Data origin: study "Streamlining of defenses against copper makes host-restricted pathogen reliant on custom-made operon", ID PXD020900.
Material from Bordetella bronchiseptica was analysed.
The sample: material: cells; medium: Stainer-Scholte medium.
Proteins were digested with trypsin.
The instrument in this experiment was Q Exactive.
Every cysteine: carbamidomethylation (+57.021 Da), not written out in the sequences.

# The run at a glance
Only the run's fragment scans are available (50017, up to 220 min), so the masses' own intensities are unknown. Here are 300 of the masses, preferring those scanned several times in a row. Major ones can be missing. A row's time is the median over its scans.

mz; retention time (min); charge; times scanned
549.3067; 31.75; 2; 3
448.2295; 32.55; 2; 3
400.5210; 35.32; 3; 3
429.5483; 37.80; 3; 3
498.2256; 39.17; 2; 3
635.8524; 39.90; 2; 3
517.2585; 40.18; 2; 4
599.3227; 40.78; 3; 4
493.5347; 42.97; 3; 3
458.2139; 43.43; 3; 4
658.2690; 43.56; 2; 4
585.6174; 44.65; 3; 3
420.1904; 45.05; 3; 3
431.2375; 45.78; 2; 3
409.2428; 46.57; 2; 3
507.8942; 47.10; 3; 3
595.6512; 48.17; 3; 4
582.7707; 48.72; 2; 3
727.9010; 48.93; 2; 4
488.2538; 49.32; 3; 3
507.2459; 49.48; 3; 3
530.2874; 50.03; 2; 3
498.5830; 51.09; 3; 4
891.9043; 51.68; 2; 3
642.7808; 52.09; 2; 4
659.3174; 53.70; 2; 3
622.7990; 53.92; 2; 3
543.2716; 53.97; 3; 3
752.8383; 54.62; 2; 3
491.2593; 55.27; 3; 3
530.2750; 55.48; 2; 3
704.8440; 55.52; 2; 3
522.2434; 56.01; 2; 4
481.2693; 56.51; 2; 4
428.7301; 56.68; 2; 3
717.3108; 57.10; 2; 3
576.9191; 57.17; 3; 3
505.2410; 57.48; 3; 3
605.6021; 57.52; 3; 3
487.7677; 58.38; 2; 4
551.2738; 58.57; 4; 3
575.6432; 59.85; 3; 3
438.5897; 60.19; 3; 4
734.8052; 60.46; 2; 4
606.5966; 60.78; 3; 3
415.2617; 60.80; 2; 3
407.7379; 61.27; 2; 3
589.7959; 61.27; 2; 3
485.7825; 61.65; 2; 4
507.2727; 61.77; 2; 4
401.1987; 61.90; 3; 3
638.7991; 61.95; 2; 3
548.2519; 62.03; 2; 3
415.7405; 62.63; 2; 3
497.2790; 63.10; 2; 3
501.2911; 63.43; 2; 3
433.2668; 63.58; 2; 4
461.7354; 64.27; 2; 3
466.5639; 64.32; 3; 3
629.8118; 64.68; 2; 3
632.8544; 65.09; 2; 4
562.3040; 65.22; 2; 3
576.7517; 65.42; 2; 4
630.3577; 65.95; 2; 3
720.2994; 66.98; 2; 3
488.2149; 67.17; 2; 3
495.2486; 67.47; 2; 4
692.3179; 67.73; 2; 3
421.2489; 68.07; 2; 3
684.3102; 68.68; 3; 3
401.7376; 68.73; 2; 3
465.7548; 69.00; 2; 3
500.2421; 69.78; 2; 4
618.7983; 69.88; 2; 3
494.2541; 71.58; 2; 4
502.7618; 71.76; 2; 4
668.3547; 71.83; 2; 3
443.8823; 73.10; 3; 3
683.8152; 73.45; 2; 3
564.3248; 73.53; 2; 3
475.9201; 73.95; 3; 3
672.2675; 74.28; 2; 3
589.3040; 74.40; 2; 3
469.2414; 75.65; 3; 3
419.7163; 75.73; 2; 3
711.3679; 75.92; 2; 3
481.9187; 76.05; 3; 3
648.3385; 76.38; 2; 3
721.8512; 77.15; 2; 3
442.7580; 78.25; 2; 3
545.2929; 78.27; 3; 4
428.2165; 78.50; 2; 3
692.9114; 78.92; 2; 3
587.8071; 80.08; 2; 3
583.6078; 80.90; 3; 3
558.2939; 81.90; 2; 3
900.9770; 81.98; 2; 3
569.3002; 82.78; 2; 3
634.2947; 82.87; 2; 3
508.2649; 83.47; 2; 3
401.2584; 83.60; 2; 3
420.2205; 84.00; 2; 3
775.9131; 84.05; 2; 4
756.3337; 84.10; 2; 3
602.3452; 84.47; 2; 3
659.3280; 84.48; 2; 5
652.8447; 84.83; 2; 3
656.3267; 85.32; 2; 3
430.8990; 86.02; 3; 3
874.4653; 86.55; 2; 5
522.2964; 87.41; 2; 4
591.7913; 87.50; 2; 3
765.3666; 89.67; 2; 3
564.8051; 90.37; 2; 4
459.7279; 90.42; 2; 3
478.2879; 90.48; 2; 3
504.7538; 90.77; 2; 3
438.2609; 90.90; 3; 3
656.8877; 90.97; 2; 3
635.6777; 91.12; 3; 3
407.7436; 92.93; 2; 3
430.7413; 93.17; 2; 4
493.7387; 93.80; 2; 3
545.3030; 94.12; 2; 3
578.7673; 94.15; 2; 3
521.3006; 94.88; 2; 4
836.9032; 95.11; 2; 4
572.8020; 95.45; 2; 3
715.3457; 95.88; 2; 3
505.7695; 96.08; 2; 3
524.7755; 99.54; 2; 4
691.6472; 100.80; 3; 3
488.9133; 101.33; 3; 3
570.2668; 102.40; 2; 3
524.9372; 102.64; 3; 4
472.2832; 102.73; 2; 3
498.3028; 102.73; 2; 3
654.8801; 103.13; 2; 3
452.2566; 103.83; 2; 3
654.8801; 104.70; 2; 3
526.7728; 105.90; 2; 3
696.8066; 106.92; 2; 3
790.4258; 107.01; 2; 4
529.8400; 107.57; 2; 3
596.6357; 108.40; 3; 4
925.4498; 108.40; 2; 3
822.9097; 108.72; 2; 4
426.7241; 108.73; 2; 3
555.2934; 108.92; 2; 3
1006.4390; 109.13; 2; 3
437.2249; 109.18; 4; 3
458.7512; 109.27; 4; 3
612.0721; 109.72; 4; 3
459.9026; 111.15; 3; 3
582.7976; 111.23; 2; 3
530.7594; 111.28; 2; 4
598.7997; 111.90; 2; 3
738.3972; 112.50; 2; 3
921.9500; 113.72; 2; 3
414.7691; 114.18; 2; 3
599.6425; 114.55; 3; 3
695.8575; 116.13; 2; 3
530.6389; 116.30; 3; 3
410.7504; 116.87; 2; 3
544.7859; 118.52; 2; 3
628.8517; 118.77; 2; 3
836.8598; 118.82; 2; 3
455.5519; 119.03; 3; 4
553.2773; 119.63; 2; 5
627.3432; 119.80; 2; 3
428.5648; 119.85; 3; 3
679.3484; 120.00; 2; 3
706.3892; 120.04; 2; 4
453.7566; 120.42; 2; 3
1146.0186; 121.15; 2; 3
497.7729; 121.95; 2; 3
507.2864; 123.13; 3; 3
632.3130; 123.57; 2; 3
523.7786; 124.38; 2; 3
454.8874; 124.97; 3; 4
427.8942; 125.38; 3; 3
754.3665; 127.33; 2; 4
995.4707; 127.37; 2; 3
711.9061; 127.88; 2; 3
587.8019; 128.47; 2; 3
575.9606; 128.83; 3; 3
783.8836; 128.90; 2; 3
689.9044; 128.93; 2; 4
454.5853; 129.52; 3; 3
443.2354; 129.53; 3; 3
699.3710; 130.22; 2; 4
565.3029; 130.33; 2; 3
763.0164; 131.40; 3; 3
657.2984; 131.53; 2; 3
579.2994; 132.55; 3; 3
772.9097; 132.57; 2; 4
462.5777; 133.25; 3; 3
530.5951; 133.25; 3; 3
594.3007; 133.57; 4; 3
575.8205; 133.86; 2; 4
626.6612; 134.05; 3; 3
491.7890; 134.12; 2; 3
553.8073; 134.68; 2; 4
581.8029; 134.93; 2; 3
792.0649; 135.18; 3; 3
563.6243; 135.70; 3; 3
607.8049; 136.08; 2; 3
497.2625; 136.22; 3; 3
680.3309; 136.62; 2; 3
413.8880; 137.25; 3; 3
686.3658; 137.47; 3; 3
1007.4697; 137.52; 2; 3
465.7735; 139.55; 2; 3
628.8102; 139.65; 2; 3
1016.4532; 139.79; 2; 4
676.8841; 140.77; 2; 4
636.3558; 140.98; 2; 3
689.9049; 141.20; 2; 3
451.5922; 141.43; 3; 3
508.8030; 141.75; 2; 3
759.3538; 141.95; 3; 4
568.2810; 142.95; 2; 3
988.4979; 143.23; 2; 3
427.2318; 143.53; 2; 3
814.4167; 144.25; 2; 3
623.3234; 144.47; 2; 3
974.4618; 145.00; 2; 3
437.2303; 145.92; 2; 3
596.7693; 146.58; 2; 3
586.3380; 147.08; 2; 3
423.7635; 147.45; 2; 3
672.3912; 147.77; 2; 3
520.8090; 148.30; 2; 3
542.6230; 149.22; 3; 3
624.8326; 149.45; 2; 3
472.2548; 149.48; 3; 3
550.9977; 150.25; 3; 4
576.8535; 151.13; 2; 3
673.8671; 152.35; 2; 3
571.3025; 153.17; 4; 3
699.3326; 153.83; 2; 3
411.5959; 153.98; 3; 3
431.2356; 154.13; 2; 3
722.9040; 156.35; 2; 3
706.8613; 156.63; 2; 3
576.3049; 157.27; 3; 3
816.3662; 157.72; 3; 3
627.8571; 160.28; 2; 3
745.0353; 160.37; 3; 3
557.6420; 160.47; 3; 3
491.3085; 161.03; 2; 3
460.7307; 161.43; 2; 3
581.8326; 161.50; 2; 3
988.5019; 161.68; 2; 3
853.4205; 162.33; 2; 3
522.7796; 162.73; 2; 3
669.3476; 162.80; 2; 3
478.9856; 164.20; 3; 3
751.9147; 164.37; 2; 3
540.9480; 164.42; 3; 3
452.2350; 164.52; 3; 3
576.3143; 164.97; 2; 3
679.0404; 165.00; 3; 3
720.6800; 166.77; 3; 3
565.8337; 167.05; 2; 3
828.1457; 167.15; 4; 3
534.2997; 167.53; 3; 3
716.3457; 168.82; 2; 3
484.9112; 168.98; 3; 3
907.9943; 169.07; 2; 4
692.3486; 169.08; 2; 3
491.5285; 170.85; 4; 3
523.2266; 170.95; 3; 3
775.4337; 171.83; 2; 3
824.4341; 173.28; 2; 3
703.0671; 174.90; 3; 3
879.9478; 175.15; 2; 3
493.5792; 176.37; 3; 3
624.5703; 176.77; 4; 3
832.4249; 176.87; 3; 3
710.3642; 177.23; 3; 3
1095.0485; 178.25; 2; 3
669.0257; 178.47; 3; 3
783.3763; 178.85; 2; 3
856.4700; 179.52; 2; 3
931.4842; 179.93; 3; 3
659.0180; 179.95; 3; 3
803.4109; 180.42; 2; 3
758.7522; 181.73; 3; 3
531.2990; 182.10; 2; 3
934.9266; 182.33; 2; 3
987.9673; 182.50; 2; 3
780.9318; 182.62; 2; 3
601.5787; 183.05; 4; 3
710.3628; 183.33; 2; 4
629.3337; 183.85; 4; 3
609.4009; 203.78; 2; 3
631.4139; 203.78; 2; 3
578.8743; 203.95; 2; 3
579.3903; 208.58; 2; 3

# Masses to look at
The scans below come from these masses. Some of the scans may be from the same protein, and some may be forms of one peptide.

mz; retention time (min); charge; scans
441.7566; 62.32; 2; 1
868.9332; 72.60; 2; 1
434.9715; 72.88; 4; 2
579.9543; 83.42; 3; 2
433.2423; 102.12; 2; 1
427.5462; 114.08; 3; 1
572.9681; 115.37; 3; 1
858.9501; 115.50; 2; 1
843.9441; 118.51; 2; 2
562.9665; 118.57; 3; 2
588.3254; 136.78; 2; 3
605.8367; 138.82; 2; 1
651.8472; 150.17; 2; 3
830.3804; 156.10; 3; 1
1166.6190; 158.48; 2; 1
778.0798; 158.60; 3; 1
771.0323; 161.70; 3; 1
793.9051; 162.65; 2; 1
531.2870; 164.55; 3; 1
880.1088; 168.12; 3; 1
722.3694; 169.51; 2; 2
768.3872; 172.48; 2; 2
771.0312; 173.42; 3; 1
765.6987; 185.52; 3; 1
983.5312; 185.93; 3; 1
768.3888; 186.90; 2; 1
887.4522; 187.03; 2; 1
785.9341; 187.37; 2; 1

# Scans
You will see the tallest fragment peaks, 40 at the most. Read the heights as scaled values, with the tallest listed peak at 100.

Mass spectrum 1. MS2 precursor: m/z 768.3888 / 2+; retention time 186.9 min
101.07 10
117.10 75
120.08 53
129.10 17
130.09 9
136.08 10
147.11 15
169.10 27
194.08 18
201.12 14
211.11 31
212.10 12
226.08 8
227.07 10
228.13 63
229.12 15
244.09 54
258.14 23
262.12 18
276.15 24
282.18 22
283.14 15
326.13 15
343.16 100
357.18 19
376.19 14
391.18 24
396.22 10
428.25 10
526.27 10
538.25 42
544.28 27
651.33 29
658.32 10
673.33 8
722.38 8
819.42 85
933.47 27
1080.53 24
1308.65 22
Peaks accounted for: y1 +K (147.11), y2 +E (276.15), y3 +D (391.18), y4 +F (538.25), y5 +L (651.33), y6 +A (722.38), y7 +P (819.42), y8 +N (933.47), y9 +F (1080.53), y11 +DL (1308.65), b2 +VQ (228.13), b3 +D (343.16), y1-H2O (129.10), y1-NH3 (130.09), y2-H2O (258.14), b2-NH3 (211.11), b3-NH3 (326.13), PA internal (169.10), DL-CO internal (201.12), NP internal (212.10), DL internal (229.12), QD internal (244.09), FN internal (262.12), PAL internal (282.18), NPA internal (283.14), QDL internal (357.18), DLF internal (376.19), NPAL internal (396.22), PALFD internal (544.28), Q immonium (101.07), F immonium (120.08)
Putative peptide: VQDLFNPALFDEK (very high)
Protein: Adenylosuccinate synthetase (purA, Q7WHP1)

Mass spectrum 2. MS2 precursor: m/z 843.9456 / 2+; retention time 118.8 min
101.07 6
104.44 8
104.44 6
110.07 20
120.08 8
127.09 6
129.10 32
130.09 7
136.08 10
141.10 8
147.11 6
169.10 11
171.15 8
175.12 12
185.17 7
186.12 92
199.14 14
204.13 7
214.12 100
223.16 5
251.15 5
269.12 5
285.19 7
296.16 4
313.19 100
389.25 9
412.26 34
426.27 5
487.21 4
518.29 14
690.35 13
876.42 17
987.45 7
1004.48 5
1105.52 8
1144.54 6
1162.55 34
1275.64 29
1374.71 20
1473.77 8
Peaks accounted for: y1 +K (147.11), y2 +G (204.13), y4 +GK (389.25), y5 +E (518.29), y7 +GD (690.35), y8 +W (876.42), y9 +Q (1004.48), y10 +T (1105.52), y11 +G (1162.55), y12 +I (1275.64), y13 +V (1374.71), y14 +V (1473.77), b2 +NV (214.12), b3 +V (313.19), b4 +V (412.26), y1-H2O (129.10), y1-NH3 (130.09), y9-NH3 (987.45), y11-H2O (1144.54), b3-NH3 (296.16), a2 (186.12), a3 (285.19), VV-CO internal (171.15), VV internal (199.14), Q immonium (101.07)
Putative peptide: NVVVIGTQWGDEGKGK (very high)
Protein: Adenylosuccinate synthetase (purA, Q7WHP1)

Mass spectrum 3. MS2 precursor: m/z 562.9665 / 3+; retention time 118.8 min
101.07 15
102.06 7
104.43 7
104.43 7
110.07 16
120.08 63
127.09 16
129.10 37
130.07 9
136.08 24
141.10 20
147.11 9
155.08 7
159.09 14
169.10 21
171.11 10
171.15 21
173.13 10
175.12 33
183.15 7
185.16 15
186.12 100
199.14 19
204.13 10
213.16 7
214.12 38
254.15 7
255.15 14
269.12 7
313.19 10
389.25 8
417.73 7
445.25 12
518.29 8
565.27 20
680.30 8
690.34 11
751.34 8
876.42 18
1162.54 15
Same neutral mass as scan 2, at another charge and at about the same time. Recurring here: that scan's b3, y1, y2, y4, y5, y7, y8 and y11.
Peaks accounted for: y1 +K (147.11), y2 +G (204.13), y4 +GK (389.25), y5 +E (518.29), y7 +GD (690.34), y8 +W (876.42), y11 +GTQ (1162.54), b2 +NV (214.12), b3 +V (313.19), y1-H2O (129.10), a2 (186.12), Q immonium (101.07), E immonium (102.06), W immonium (159.09)
Putative peptide: NVVVIGTQWGDEGKGK (very high)
Protein: Adenylosuccinate synthetase (purA, Q7WHP1)

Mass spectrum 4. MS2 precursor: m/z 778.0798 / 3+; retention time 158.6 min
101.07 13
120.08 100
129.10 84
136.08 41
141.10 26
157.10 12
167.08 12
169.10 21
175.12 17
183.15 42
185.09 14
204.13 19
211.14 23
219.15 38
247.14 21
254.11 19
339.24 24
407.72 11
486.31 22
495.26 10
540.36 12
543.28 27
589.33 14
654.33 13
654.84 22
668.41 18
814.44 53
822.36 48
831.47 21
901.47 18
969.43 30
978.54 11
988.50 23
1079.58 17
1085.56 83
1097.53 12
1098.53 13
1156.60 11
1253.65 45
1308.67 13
Peaks accounted for: y1 +R (175.12), y5 (589.33), y7 +PQ (814.44), y7++ (407.72), y8 +S (901.47), y9 +S (988.50), y10 +P (1085.56), y10++ (543.28), y11 +A (1156.60), y12 +P (1253.65), b6 (668.41), b7 +Y (831.47), b8 +F (978.54), b9 +T (1079.58), b2-H2O++ (120.08), PA-CO internal (141.10), PS-CO internal (157.10), PS-H2O internal (167.08), PA internal (169.10), PS internal (185.09), Q immonium (101.07), Y immonium (136.08)
Putative peptide: KQLAVQYFTPAPSSPQALTER (very high)
Protein: Tripartite tricarboxylate transporter family receptor (L490_0023, A0ABR4RIW2)
Another precursor seems to contribute: VFPLKFPDDYQGK [z=2] - y2 (204.13), b2 (247.14), y4 (495.26), y7 (822.36), y8 (969.43), y9 (1097.53)

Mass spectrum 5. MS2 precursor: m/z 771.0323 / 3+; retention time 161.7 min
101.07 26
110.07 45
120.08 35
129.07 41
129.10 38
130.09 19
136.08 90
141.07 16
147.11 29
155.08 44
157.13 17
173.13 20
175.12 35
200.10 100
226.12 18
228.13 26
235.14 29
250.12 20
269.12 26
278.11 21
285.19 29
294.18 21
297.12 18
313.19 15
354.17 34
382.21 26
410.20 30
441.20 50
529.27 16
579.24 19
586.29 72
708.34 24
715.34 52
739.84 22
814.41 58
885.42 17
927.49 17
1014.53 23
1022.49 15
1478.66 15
Peaks accounted for: y1 +K (147.11), y2 +F (294.18), y7 (885.42), y8 +H (1022.49), y14++ (739.84), b2 +AG (129.07), b3 +A (200.10), b4 +L (313.19), y1-H2O (129.10), y1-NH3 (130.09), y4-NH3++ (269.12), y6-CH4SO (708.34), b5-NH3 (410.20), a2 (101.07), a4 (285.19), GP internal (155.08), LN internal (228.13), NY-CO internal (250.12), NY internal (278.11), H immonium (110.07), F immonium (120.08), Y immonium (136.08)
Putative peptide: AGALNYGSVGPGSSAHLAM(+15.99)EMFK (moderate); AGALNYGSVGPGSSAHLAMEM(+15.99)FK (very low)
Too few site-determining ions to place the modification firmly.
Protein: Tripartite tricarboxylate transporter family receptor (L490_0023, A0ABR4RIW2)

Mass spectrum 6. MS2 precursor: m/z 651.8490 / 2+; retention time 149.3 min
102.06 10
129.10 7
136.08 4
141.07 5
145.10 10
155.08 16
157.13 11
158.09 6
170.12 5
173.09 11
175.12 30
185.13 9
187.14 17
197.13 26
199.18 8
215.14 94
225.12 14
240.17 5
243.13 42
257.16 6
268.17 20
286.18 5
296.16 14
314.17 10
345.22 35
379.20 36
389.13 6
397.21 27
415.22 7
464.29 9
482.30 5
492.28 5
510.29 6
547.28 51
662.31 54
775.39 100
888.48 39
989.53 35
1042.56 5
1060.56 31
Peaks accounted for: y1 +R (175.12), y3 +AV (345.22), y5 +SD (547.28), y6 +D (662.31), y7 +I (775.39), y8 +I (888.48), y9 +T (989.53), y10 +A (1060.56), b2 +EL (243.13), b3 +A (314.17), b4 +T (415.22), y1-NH3 (158.09), y2-NH3 (257.16), y7-H2O++ (379.20), y10-H2O (1042.56), b2-H2O (225.12), b3-H2O (296.16), b4-H2O (397.21), b5-H2O (510.29), a1 (102.06), a2 (215.14), a3 (286.18), AT-CO internal (145.10), AT-H2O internal (155.08), LA-CO internal (157.13), AT internal (173.09), LA internal (185.13), DSDA internal (389.13)
Putative peptide: ELATIIDSDAVR (very high)
Protein: Tripartite tricarboxylate transporter family receptor (L490_0023, A0ABR4RIW2)

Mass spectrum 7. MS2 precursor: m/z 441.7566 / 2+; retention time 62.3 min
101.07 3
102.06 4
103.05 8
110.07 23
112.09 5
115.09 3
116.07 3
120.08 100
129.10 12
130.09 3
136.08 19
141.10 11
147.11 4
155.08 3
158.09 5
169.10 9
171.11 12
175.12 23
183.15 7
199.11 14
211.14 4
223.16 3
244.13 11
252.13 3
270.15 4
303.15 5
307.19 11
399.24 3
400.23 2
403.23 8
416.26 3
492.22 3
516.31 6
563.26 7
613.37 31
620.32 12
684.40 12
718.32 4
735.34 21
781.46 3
Peaks accounted for: y1 +R (175.12), y3 +VE (403.23), y4 +I (516.31), y5 +P (613.37), y5++ (307.19), y6 +A (684.40), y7 +P (781.46), b2 +TP (199.11), b3 +A (270.15), y1-NH3 (158.09), b3-H2O (252.13), a2 (171.11), E immonium (102.06), R-NH3 immonium (112.09)
Putative peptide: TPAPIVER (very high)
Protein: Tripartite tricarboxylate transporter family receptor (L490_0023, A0ABR4RIW2)

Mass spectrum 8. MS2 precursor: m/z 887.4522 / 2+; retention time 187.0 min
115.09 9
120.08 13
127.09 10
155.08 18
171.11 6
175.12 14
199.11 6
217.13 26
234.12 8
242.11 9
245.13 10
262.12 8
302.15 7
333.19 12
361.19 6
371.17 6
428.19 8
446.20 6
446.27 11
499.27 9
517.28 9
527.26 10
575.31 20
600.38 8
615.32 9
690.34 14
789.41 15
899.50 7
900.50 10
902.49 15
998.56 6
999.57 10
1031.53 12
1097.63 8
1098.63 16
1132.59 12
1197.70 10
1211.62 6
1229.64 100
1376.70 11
Peaks accounted for: y1 +R (175.12), y3 +GT (333.19), y4 +I (446.27), y5 +E (575.31), y6 +D (690.34), y7 +V (789.41), y8 +L (902.49), y9 +E (1031.53), y10 +T (1132.59), y11 +P (1229.64), y11++ (615.32), y12 +F (1376.70), y11-H2O (1211.62), b6-H2O (527.26), GP-CO internal (127.09), GP internal (155.08), IG internal (171.11), PT internal (199.11), PF-CO internal (217.13), SGP internal (242.11), PF internal (245.13), GPF internal (302.15), F immonium (120.08)
Putative peptide: VGSGPFPTELVDEIGTR (very high)
Protein: Adenylosuccinate synthetase (purA, Q7WHP1)

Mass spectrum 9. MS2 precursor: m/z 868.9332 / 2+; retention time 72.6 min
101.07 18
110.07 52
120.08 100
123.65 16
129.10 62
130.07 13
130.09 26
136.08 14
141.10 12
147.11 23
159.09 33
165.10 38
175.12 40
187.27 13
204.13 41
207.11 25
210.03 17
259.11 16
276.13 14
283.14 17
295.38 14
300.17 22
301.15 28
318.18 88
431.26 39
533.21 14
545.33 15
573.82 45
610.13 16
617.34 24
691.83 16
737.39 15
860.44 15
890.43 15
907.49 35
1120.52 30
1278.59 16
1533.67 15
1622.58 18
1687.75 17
Peaks accounted for: y1 +K (147.11), y2 +G (204.13), y3 +N (318.18), y4 +I (431.26), y5 +W (617.34), b2 +FQ (276.13), b11 (1120.52), y1-H2O (129.10), y1-NH3 (130.09), y3-H2O (300.17), y3-NH3 (301.15), b2-NH3 (259.11), Q immonium (101.07), H immonium (110.07), F immonium (120.08), W immonium (159.09)
Putative peptide: FQGGHNAGHTLWINGK (high)
Protein: Adenylosuccinate synthetase (purA, Q7WHP1)

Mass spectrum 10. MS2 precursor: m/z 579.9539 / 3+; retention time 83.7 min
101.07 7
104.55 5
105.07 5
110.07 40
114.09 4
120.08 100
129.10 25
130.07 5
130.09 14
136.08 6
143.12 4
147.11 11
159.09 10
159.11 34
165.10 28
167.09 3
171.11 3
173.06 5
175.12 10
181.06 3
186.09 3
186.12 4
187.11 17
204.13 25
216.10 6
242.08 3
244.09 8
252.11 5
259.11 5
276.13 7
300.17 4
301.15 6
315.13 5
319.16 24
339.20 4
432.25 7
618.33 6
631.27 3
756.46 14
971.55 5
Relative to scan 9, the neutral mass is about 0.99 Da heavier. The peaks in common include scan 9's b2, y1 and y2. Moved by the same mass: that scan's y3 to 319.16, y4 to 432.25, y5 to 618.33.
Peaks accounted for: y1 +K (147.11), y2 +G (204.13), y3 +N(+0.98) (319.16), y4 +I (432.25), y5 +W (618.33), b2 +FQ (276.13), y1-H2O (129.10), y1-NH3 (130.09), y2-H2O (186.12), y2-NH3 (187.11), y5-NH3++ (301.15), b2-NH3 (259.11), N(+0.98)G internal (173.06), HN internal (252.11), LW internal (300.17), Q immonium (101.07), H immonium (110.07), F immonium (120.08), W immonium (159.09)
Putative peptide: FQGGHNAGHTLWIN(+0.98)GK (high)
Protein: Adenylosuccinate synthetase (purA, Q7WHP1)

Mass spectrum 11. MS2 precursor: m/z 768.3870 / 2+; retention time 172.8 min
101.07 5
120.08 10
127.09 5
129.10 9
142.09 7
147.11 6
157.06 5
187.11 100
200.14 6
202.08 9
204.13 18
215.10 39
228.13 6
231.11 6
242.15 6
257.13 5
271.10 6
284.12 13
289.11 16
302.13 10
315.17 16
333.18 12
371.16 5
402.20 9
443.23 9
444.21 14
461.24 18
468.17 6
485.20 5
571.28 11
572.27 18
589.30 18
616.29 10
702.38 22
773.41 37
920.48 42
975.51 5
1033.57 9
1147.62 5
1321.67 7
Peaks accounted for: y1 +K (147.11), y2 +G (204.13), y3 +E (333.18), y4 +Q (461.24), y5 +Q (589.30), y6 +L (702.38), y7 +A (773.41), y8 +F (920.48), y9 +L (1033.57), y10 +N (1147.62), y12 +SS (1321.67), b2 +DV (215.10), b3 +S (302.13), b6 +SNL (616.29), y1-H2O (129.10), y3-H2O (315.17), y4-H2O (443.23), y4-NH3 (444.21), y5-H2O (571.28), y5-NH3 (572.27), b3-H2O (284.12), b4-H2O (371.16), b5-H2O (485.20), a2 (187.11), NL-CO internal (200.14), SN internal (202.08), NL internal (228.13), LQ internal (242.15), QQ internal (257.13), SSN-H2O internal (271.10), SSN internal (289.11), SSNL internal (402.20), Q immonium (101.07), F immonium (120.08)
Putative peptide: DVSSNLFALQQEGK (very high)
Protein: Adenylosuccinate synthetase (purA, Q7WHP1)

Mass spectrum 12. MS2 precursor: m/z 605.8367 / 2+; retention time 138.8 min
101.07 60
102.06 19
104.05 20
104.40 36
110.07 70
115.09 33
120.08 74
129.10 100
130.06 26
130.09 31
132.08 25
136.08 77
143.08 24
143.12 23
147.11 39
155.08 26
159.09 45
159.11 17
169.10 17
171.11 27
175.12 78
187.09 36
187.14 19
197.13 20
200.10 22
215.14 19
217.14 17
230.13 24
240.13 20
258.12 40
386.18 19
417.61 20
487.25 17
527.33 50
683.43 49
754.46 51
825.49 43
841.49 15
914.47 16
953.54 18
Peaks accounted for: y1 +R (175.12), y5 (527.33), y8 +AGV (754.46), y9 +A (825.49), y10 +Q (953.54), b2 +AW (258.12), b3 +Q (386.18), a2 (230.13), AAG internal (200.10), PAA internal (240.13), Q immonium (101.07), W immonium (159.09)
Putative peptide: AWQAAGVPAALR (very high)
Protein: Oligopeptide ABC transporter, oligopeptide-binding protein (L490_4281, A0ABR4RHX0)

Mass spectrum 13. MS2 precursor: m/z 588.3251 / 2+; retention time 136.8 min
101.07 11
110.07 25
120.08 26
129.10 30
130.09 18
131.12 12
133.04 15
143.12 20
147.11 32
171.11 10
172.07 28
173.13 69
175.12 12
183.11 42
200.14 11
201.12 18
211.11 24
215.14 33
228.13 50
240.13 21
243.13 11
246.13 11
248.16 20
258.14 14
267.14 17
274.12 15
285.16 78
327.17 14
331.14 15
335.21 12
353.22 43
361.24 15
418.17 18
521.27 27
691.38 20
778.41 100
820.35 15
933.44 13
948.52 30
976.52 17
Peaks accounted for: y1 +K (147.11), y2 +T (248.16), y3 +I (361.24), y4 +C (521.27), y6 +GL (691.38), y7 +S (778.41), y9 +GI (948.52), b2 +LN (228.13), b3 +G (285.16), y1-H2O (129.10), y1-NH3 (130.09), b2-NH3 (211.11), b3-H2O (267.14), a2 (200.14), GI-CO internal (143.12), GI internal (171.11), NG internal (172.07), IS-CO internal (173.13), IS-H2O internal (183.11), IS internal (201.12), IT internal (215.14), GIS-H2O internal (240.13), LC-CO internal (246.13), GIS internal (258.14), LC internal (274.12), GLC internal (331.14), SGLC internal (418.17), C(cam) immonium (133.04)
Putative peptide: LNGISGLCITK (very high)
Protein: Adenylosuccinate synthetase (purA, Q7WHP1)

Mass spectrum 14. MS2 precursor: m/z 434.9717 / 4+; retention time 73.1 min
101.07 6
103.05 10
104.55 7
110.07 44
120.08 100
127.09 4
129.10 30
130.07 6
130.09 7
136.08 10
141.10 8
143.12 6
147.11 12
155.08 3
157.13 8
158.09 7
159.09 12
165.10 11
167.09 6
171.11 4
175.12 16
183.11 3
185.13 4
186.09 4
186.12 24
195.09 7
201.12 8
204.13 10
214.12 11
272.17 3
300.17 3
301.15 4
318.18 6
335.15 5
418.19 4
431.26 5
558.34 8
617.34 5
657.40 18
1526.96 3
Same neutral mass as scan 9, in a different charge state. The peaks in common include scan 9's y1, y2, y3, y4 and y5.
Peaks accounted for: y1 +K (147.11), y2 +G (204.13), y3 +N (318.18), y4 +I (431.26), y5 +W (617.34), y1-H2O (129.10), y1-NH3 (130.09), y2-H2O (186.12), y3-NH3 (301.15), GH-CO internal (167.09), GH internal (195.09), LW-CO internal (272.17), LW internal (300.17), Q immonium (101.07), H immonium (110.07), F immonium (120.08), W immonium (159.09)
Putative peptide: FQGGHNAGHTLWINGK (high)
Protein: Adenylosuccinate synthetase (purA, Q7WHP1)

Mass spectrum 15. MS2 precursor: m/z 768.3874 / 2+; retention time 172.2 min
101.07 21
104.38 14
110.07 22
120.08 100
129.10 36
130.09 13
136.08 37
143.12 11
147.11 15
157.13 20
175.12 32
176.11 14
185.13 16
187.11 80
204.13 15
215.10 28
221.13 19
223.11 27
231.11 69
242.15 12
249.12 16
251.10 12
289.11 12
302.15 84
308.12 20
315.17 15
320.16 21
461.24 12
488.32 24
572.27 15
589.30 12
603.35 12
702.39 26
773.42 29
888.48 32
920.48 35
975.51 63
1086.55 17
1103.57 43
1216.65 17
Same precursor as scan 11. Recurring here: that scan's b2, y1, y2, y4, y5, y7 and y8.
Peaks accounted for: y1 +K (147.11), y2 +G (204.13), y4 +QE (461.24), y5 +Q (589.30), y7 +AL (773.42), y8 +F (920.48), b2 +DV (215.10), y1-H2O (129.10), y1-NH3 (130.09), y3-H2O (315.17), y5-NH3 (572.27), a2 (187.11), SSN internal (289.11), Q immonium (101.07), F immonium (120.08)
Putative peptide: DVSSNLFALQQEGK (very high)
Protein: Adenylosuccinate synthetase (purA, Q7WHP1)
Another precursor seems to contribute: FTALQSGEVDVLTR [z=2] - y1 (175.12), b2 (249.12), b3 (320.16), y4 (488.32), y5 (603.35), y8 (888.48), y9 (975.51), y10 (1103.57)

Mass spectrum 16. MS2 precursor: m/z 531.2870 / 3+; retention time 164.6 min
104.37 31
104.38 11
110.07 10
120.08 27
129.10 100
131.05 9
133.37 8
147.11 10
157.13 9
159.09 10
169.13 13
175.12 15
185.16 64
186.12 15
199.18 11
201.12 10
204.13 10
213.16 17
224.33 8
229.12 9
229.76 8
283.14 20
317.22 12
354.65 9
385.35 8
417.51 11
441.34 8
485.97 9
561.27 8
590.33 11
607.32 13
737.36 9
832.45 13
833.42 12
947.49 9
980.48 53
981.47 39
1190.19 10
Peaks accounted for: -
Putative peptide: not identified

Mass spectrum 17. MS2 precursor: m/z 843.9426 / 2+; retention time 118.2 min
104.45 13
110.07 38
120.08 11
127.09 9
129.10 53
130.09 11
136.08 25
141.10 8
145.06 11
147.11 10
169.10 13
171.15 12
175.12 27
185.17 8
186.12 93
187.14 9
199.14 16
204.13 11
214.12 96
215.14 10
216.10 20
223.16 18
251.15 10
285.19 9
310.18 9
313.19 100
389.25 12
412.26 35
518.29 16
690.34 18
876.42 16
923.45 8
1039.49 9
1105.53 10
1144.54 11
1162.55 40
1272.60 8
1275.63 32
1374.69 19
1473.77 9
The same precursor as scan 2. The peaks in common include scan 2's y5, y7, y8, y10, y11, y12, y13 and y14.
Peaks accounted for: y1 +K (147.11), y2 +G (204.13), y4 +GK (389.25), y5 +E (518.29), y7 +GD (690.34), y8 +W (876.42), y10 +TQ (1105.53), y11 +G (1162.55), y12 +I (1275.63), y13 +V (1374.69), y14 +V (1473.77), b2 +NV (214.12), b3 +V (313.19), b4 +V (412.26), y1-H2O (129.10), y1-NH3 (130.09), y11-H2O (1144.54), a2 (186.12), a3 (285.19), VV-CO internal (171.15), VV internal (199.14)
Putative peptide: NVVVIGTQWGDEGKGK (very high)
Protein: Adenylosuccinate synthetase (purA, Q7WHP1)

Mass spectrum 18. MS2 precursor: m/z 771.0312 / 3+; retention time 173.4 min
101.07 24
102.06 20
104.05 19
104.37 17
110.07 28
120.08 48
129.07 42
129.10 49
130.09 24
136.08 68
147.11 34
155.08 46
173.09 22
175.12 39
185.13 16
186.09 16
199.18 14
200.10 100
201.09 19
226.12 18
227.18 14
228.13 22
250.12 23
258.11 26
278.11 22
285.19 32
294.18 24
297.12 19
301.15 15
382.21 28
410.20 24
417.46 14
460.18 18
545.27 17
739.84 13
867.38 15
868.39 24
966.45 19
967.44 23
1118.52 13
Peaks accounted for: y1 +K (147.11), y2 +F (294.18), y14++ (739.84), b2 +AG (129.07), b3 +A (200.10), y1-H2O (129.10), y1-NH3 (130.09), y7-NH3 (868.39), b5-NH3 (410.20), a2 (101.07), GP internal (155.08), AL internal (185.13), LN internal (228.13), NY-CO internal (250.12), NY internal (278.11), GSVG internal (301.15), E immonium (102.06), M immonium (104.05), H immonium (110.07), F immonium (120.08), Y immonium (136.08)
Putative peptide: AGALNYGSVGPGSSAHLAM(+15.99)EMFK (low); AGALNYGSVGPGSSAHLAMEM(+15.99)FK (very low)
Too few site-determining ions to place the modification firmly.
Protein: Tripartite tricarboxylate transporter family receptor (L490_0023, A0ABR4RIW2), if the peptide is right
Another precursor seems to contribute: AEGAMLVVDESFDR [z=2] - y1 (175.12), b2 (201.09), b3 (258.11), b5 (460.18), y7 (867.38), y8 (966.45)

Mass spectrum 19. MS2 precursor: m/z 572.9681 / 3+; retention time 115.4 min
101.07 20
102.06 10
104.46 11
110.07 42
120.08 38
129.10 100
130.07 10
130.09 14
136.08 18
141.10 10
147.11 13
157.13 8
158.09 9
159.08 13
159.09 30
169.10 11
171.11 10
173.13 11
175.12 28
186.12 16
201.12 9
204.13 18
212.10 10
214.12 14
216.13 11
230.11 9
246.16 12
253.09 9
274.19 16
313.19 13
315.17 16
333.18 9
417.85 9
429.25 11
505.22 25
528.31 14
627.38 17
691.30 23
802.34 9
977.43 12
Peaks accounted for: y1 +K (147.11), y2 +G (204.13), y3 +E (333.18), y5 +GD (505.22), y6 +W (691.30), y9 +GTQ (977.43), b2 +SK (216.13), b4 +NV (429.25), b5 +V (528.31), b6 +V (627.38), y1-H2O (129.10), y1-NH3 (130.09), y2-H2O (186.12), y3-H2O (315.17), y7-NH3 (802.34), NVV internal (313.19), Q immonium (101.07), E immonium (102.06), W immonium (159.09)
Putative peptide: SKNVVVIGTQWGDEGK (very high)
Protein: Adenylosuccinate synthetase (purA, Q7WHP1)

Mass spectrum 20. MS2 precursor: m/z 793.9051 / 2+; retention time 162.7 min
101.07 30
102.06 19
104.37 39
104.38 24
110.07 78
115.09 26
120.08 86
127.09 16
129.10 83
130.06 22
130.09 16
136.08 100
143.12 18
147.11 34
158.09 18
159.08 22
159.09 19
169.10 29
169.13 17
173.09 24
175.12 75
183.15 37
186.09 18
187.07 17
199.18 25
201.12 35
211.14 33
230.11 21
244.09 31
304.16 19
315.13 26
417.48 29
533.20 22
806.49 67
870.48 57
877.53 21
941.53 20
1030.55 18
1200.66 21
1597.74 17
Peaks accounted for: y1 +R (175.12), y8 (870.48), y9 +A (941.53), b2 +DQ (244.09), b3 +A (315.13), b5 +M(+15.99)A (533.20), y1-NH3 (158.09), y9-CH4SO (877.53), Q immonium (101.07)
Putative peptide: DQAM(+15.99)ALAPALAPM(+15.99)VR (low); DQAM(+15.99)ALAPAIAPM(+15.99)VR (low)
I/L variants: identical fragment masses.
Protein: Adenylosuccinate synthetase (purA, Q7WHP1), if the peptide is right

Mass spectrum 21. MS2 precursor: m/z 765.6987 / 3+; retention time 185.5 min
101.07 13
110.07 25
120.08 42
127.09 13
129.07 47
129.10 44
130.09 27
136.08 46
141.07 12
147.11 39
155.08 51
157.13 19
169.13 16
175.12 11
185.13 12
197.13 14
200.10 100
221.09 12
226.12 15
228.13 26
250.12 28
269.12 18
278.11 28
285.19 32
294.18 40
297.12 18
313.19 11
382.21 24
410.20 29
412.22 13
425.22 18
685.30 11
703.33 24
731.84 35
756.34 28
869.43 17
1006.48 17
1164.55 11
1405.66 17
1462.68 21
Peaks accounted for: y1 +K (147.11), y2 +F (294.18), y3 +M (425.22), y5 +ME (685.30), y6 +A (756.34), y7 +L (869.43), y8 +H (1006.48), y10 +SA (1164.55), y13 +PGS (1405.66), y13++ (703.33), y14 +G (1462.68), y14++ (731.84), b2 +AG (129.07), b3 +A (200.10), b4 +L (313.19), y1-H2O (129.10), y1-NH3 (130.09), y4-NH3++ (269.12), b5-NH3 (410.20), a2 (101.07), a4 (285.19), GP-CO internal (127.09), GP internal (155.08), AL-CO internal (157.13), AL internal (185.13), YG internal (221.09), LN internal (228.13), NY-CO internal (250.12), NY internal (278.11), H immonium (110.07), F immonium (120.08), Y immonium (136.08)
Putative peptide: AGALNYGSVGPGSSAHLAMEMFK (very high)
Protein: Tripartite tricarboxylate transporter family receptor (L490_0023, A0ABR4RIW2)

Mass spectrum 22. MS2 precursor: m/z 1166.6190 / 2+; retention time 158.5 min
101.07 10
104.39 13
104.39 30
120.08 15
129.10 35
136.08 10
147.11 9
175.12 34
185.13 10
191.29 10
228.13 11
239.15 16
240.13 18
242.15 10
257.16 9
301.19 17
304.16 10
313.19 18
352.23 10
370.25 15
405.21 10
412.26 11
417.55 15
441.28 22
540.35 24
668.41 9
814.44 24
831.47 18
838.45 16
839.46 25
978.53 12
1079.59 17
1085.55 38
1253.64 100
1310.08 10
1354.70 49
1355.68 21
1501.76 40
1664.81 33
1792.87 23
Same neutral mass as scan 4, at another charge and at about the same time. The peaks in common include scan 4's b6, b7, b8, b9, y1, y7, y10 and y12.
Peaks accounted for: y1 +R (175.12), y2 +E (304.16), y3 +T (405.21), y7 (814.44), y10 +PSS (1085.55), y12 +PA (1253.64), y13 +T (1354.70), y14 +F (1501.76), y15 +Y (1664.81), y16 +Q (1792.87), b2 +KQ (257.16), b3 +L (370.25), b4 +A (441.28), b5 +V (540.35), b6 +Q (668.41), b7 +Y (831.47), b8 +F (978.53), b9 +T (1079.59), b2-H2O (239.15), b2-NH3 (240.13), b3-H2O (352.23), LA internal (185.13), VQ internal (228.13), QL internal (242.15), QLA internal (313.19), QLAV internal (412.26), Q immonium (101.07), F immonium (120.08), Y immonium (136.08)
Putative peptide: KQLAVQYFTPAPSSPQALTER (very high)
Protein: Tripartite tricarboxylate transporter family receptor (L490_0023, A0ABR4RIW2)

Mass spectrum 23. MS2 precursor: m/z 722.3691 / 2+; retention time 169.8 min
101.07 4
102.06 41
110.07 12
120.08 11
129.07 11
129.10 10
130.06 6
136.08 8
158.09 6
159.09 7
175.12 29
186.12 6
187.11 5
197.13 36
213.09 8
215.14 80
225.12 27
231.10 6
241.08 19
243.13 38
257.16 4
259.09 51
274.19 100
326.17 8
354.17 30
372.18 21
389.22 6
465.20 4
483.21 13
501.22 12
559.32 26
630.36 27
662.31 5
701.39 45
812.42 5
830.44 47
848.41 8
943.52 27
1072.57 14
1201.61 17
Peaks accounted for: y1 +R (175.12), y2 +V (274.19), y3 +D (389.22), y5 +GL (559.32), y6 +A (630.36), y7 +A (701.39), y8 +E (830.44), y9 +L (943.52), y10 +E (1072.57), y11 +E (1201.61), b2 +EI (243.13), b3 +E (372.18), b4 +E (501.22), y1-NH3 (158.09), y2-NH3 (257.16), y8-H2O (812.42), b2-H2O (225.12), b3-H2O (354.17), b4-H2O (483.21), a1 (102.06), a2 (215.14), AG-CO internal (101.07), AG internal (129.07), EE-CO internal (231.10), EE-H2O internal (241.08), EE internal (259.09)
Putative peptide: EIEELEAAGLDVR (very high)
Protein: Adenylosuccinate synthetase (purA, Q7WHP1)

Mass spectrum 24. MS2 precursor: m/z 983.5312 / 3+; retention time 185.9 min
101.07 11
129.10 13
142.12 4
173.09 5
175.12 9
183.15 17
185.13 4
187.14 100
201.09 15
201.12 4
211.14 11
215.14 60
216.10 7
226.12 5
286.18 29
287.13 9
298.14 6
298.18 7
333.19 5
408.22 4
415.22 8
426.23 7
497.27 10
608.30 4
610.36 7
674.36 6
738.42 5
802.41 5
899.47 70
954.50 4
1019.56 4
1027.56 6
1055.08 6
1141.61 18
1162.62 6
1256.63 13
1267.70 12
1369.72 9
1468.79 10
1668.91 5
Peaks accounted for: y1 +R (175.12), y3 +GT (333.19), y7 (674.36), y9 +GA (802.41), y10 +P (899.47), y11 +K (1027.56), y12 +N (1141.61), y13 +D (1256.63), y14 +I (1369.72), y15 +V (1468.79), y17 +SI (1668.91), y20++ +LQQ (1019.56), y21++ +A (1055.08), y23++ +SQ (1162.62), y25++ +PL (1267.70), b2 +TI (215.14), b3 +A (286.18), b4 +E (415.22), y19-NH3++ (954.50), a2 (187.14), AE-CO internal (173.09), PL-CO internal (183.15), IA internal (185.13), AE internal (201.09), LS internal (201.12), PL internal (211.14), SQ internal (216.10), PGA internal (226.12), SQA internal (287.13), AEP internal (298.14), PLS internal (298.18), PLSQ internal (426.23), PLSQA internal (497.27), PLSQAL internal (610.36), Q immonium (101.07)
Putative peptide: TIAEPLSQALQQSIVIDNKPGAGGNIGTR (very high)
Protein: Tripartite tricarboxylate transporter family receptor (L490_0023, A0ABR4RIW2)

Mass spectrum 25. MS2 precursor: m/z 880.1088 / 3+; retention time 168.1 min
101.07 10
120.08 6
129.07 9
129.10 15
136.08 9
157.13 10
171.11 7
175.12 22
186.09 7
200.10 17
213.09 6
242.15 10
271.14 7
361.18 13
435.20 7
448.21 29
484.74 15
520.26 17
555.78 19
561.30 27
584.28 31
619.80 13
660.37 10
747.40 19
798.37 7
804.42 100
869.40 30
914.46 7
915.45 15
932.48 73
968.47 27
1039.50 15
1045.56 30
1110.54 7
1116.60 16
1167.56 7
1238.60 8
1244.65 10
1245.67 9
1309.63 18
Peaks accounted for: -
Putative peptide: no peptide assigned

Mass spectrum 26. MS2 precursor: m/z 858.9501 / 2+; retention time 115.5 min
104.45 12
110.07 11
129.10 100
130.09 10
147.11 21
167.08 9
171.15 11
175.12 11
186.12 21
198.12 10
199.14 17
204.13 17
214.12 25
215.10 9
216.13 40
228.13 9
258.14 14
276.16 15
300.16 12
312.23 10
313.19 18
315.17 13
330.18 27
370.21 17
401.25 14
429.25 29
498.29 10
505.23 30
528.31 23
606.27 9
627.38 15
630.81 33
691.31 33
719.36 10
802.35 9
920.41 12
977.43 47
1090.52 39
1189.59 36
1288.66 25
Same neutral mass as scan 19, at another charge and at about the same time. Shared peaks include scan 19's b4, b5, b6, y1, y2, y5, y6 and y9.
Peaks accounted for: y1 +K (147.11), y2 +G (204.13), y5 +GDE (505.23), y6 +W (691.31), y8 +TQ (920.41), y9 +G (977.43), y10 +I (1090.52), y11 +V (1189.59), y12 +V (1288.66), b2 +SK (216.13), b3 +N (330.18), b4 +V (429.25), b5 +V (528.31), b6 +V (627.38), y1-H2O (129.10), y1-NH3 (130.09), y2-H2O (186.12), y3-H2O (315.17), b2-H2O (198.12), a4 (401.25), VV-CO internal (171.15), VV internal (199.14), NV internal (214.12), VVI internal (312.23), NVV internal (313.19)
Putative peptide: SKNVVVIGTQWGDEGK (very high)
Protein: Adenylosuccinate synthetase (purA, Q7WHP1)

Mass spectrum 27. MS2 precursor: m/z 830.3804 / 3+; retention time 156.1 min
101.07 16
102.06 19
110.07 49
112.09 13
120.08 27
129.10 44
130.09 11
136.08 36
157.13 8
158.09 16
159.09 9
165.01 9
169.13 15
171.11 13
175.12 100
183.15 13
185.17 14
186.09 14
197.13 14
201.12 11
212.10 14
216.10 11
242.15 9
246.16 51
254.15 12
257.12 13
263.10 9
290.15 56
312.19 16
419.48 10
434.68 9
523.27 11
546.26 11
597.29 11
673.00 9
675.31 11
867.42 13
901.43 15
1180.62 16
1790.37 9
Peaks accounted for: -
Putative peptide: unidentified

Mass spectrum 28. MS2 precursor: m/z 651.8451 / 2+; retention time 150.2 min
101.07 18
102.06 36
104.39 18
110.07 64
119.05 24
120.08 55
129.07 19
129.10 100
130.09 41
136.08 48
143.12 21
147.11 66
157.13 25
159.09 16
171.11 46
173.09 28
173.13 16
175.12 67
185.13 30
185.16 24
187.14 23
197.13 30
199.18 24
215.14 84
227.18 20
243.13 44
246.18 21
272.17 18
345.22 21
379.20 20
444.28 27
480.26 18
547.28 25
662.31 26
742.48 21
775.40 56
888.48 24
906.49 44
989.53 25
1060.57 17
Same precursor as scan 6. The peaks in common include that scan's y1, y3, y5, y6, y7, y8, y9 and y10.
Peaks accounted for: y1 +R (175.12), y3 +AV (345.22), y5 +SD (547.28), y6 +D (662.31), y7 +I (775.40), y8 +I (888.48), y9 +T (989.53), y10 +A (1060.57), b2 +EL (243.13), y7-H2O++ (379.20), a1 (102.06), a2 (215.14)
Putative peptide: ELATIIDSDAVR (very high)
Protein: Tripartite tricarboxylate transporter family receptor (L490_0023, A0ABR4RIW2)

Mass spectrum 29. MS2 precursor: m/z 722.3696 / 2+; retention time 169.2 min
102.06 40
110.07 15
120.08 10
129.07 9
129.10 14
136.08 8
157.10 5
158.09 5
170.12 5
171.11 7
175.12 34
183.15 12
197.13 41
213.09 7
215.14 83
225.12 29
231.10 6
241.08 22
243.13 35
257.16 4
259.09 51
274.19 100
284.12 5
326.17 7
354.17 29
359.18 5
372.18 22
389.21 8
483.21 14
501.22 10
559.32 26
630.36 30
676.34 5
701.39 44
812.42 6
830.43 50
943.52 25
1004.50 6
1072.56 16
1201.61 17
Same precursor as scan 23. Recurring here: that scan's y3, y5, y6, y7, y8, y9, y10 and y11.
Peaks accounted for: y1 +R (175.12), y2 +V (274.19), y3 +D (389.21), y5 +GL (559.32), y6 +A (630.36), y7 +A (701.39), y8 +E (830.43), y9 +L (943.52), y10 +E (1072.56), y11 +E (1201.61), b2 +EI (243.13), b3 +E (372.18), b4 +E (501.22), y1-NH3 (158.09), y2-NH3 (257.16), y8-H2O (812.42), b2-H2O (225.12), b3-H2O (354.17), b4-H2O (483.21), a1 (102.06), a2 (215.14), AG internal (129.07), GL internal (171.11), EE-CO internal (231.10), EE-H2O internal (241.08), EE internal (259.09)
Putative peptide: EIEELEAAGLDVR (very high)
Protein: Adenylosuccinate synthetase (purA, Q7WHP1)

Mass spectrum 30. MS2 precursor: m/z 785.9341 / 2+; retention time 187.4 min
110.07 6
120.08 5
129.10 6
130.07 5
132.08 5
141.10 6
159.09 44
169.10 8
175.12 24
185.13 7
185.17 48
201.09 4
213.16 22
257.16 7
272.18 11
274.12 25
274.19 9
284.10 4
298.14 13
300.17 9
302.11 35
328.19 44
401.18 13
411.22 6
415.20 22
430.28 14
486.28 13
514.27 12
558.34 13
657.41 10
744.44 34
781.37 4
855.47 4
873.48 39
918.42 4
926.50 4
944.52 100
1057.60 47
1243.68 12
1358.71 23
Peaks accounted for: y1 +R (175.12), y2 +V (274.19), y4 +GV (430.28), y5 +Q (558.34), y6 +V (657.41), y7 +S (744.44), y8 +E (873.48), y9 +A (944.52), y10 +L (1057.60), y11 +W (1243.68), y12 +D (1358.71), b2 +IV (213.16), b3 +D (328.19), b4 +W (514.27), y2-NH3 (257.16), y8-H2O (855.47), y9-H2O (926.50), a2 (185.17), LA internal (185.13), AE internal (201.09), WL-CO internal (272.18), DW-CO internal (274.12), WL internal (300.17), DW internal (302.11), VDW internal (401.18), DWL internal (415.20), W immonium (159.09)
Putative peptide: IVDWLAESVQGVVR (very high)
Protein: Adenylosuccinate synthetase (purA, Q7WHP1)

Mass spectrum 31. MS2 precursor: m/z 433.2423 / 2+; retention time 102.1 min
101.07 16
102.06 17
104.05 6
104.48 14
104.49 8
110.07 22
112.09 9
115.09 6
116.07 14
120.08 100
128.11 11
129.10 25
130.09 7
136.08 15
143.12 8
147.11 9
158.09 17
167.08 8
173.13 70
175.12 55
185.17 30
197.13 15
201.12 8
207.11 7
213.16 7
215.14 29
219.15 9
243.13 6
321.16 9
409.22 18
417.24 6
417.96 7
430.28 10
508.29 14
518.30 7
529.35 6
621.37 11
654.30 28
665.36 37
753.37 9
Peaks accounted for: y1 +R (175.12), y4 +TLE (518.30), y5 +F (665.36), b2 +TV (201.12), y1-NH3 (158.09), a2 (173.13), TL-H2O internal (197.13), TL internal (215.14), LE internal (243.13), E immonium (102.06), R-NH3 immonium (112.09), F immonium (120.08)
Putative peptide: TVFTLER (very high)
Protein: Transcriptional regulator, IclR family, C-terminal domain protein (L490_2523, A0ABR4RDP2)

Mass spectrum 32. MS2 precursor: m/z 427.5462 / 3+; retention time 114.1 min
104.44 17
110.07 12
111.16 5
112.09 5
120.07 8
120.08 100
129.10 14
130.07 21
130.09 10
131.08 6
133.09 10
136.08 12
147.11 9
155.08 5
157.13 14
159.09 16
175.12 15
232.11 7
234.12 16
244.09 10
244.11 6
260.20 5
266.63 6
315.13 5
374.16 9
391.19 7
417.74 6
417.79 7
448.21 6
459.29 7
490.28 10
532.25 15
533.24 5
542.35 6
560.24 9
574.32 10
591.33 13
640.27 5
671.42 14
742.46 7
Peaks accounted for: y1 +K (147.11), y2 +L (260.20), y5 +GAA (459.29), y6 +D (574.32), b3 +RCG (374.16), b4 +W (560.24), y1-H2O (129.10), y1-NH3 (130.09), a4 (532.25), DGA internal (244.09), DGAA internal (315.13), R-NH3 immonium (112.09), F immonium (120.08), W immonium (159.09)
Putative peptide: RCGWFDGAALK (very high)
Protein: Adenylosuccinate synthetase (purA, Q7WHP1)

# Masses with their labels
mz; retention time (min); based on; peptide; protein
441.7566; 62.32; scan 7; TPAPIVER; Tripartite tricarboxylate transporter family receptor (A0ABR4RIW2)
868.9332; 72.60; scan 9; FQGGHNAGHTLWINGK; purA
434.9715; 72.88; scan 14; FQGGHNAGHTLWINGK; purA
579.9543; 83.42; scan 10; FQGGHNAGHTLWIN(+0.98)GK; purA
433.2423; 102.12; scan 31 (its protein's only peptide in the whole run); TVFTLER; Transcriptional regulator, IclR family, C-terminal domain protein (A0ABR4RDP2) (rests on one peptide)
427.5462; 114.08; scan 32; RCGWFDGAALK; purA
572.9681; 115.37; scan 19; SKNVVVIGTQWGDEGK; purA
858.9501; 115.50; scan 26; SKNVVVIGTQWGDEGK; purA
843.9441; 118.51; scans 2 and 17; NVVVIGTQWGDEGKGK; purA
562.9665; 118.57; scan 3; NVVVIGTQWGDEGKGK; purA
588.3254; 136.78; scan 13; LNGISGLCITK; purA
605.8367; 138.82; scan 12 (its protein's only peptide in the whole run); AWQAAGVPAALR; Oligopeptide ABC transporter, oligopeptide-binding protein (A0ABR4RHX0) (rests on one peptide)
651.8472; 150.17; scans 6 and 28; ELATIIDSDAVR; Tripartite tricarboxylate transporter family receptor (A0ABR4RIW2)
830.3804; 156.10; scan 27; unlabelled; -
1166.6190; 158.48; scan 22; KQLAVQYFTPAPSSPQALTER; Tripartite tricarboxylate transporter family receptor (A0ABR4RIW2)
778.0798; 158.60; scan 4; KQLAVQYFTPAPSSPQALTER; Tripartite tricarboxylate transporter family receptor (A0ABR4RIW2)
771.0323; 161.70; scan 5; AGALNYGSVGPGSSAHLAM(+15.99)EMFK (site uncertain); Tripartite tricarboxylate transporter family receptor (A0ABR4RIW2)
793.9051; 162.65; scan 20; DQAM(+15.99)ALAPALAPM(+15.99)VR (only a guess); purA, if the peptide is right
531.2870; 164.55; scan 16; unlabelled; -
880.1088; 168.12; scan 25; unlabelled; -
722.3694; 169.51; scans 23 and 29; EIEELEAAGLDVR; purA
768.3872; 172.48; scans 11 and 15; DVSSNLFALQQEGK; purA
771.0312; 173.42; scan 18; AGALNYGSVGPGSSAHLAM(+15.99)EMFK (uncertain); Tripartite tricarboxylate transporter family receptor (A0ABR4RIW2), if the peptide is right
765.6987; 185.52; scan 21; AGALNYGSVGPGSSAHLAMEMFK; Tripartite tricarboxylate transporter family receptor (A0ABR4RIW2)
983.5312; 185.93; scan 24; TIAEPLSQALQQSIVIDNKPGAGGNIGTR; Tripartite tricarboxylate transporter family receptor (A0ABR4RIW2)
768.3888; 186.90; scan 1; VQDLFNPALFDEK; purA
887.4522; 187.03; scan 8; VGSGPFPTELVDEIGTR; purA
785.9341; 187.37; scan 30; IVDWLAESVQGVVR; purA

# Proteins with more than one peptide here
- Scans 1, 2, 3, 8, 9, 10, 11, 13, 14, 15, 17, 19, 23, 26, 29, 30 and 32: 10 peptides of Adenylosuccinate synthetase (purA, Q7WHP1). These scans cover residues 6-53, 87-99, 153-165, 208-221, 278-294, 311-321 and 326-336 of its 435 residues. Scan 20 may belong here too.
- Scans 4, 5, 6, 7, 21, 22, 24 and 28: 5 peptides of Tripartite tricarboxylate transporter family receptor (L490_0023, A0ABR4RIW2). These scans cover residues 56-84, 158-180, 268-275 and 279-311 of its 331 residues. Scan 18 may belong here too.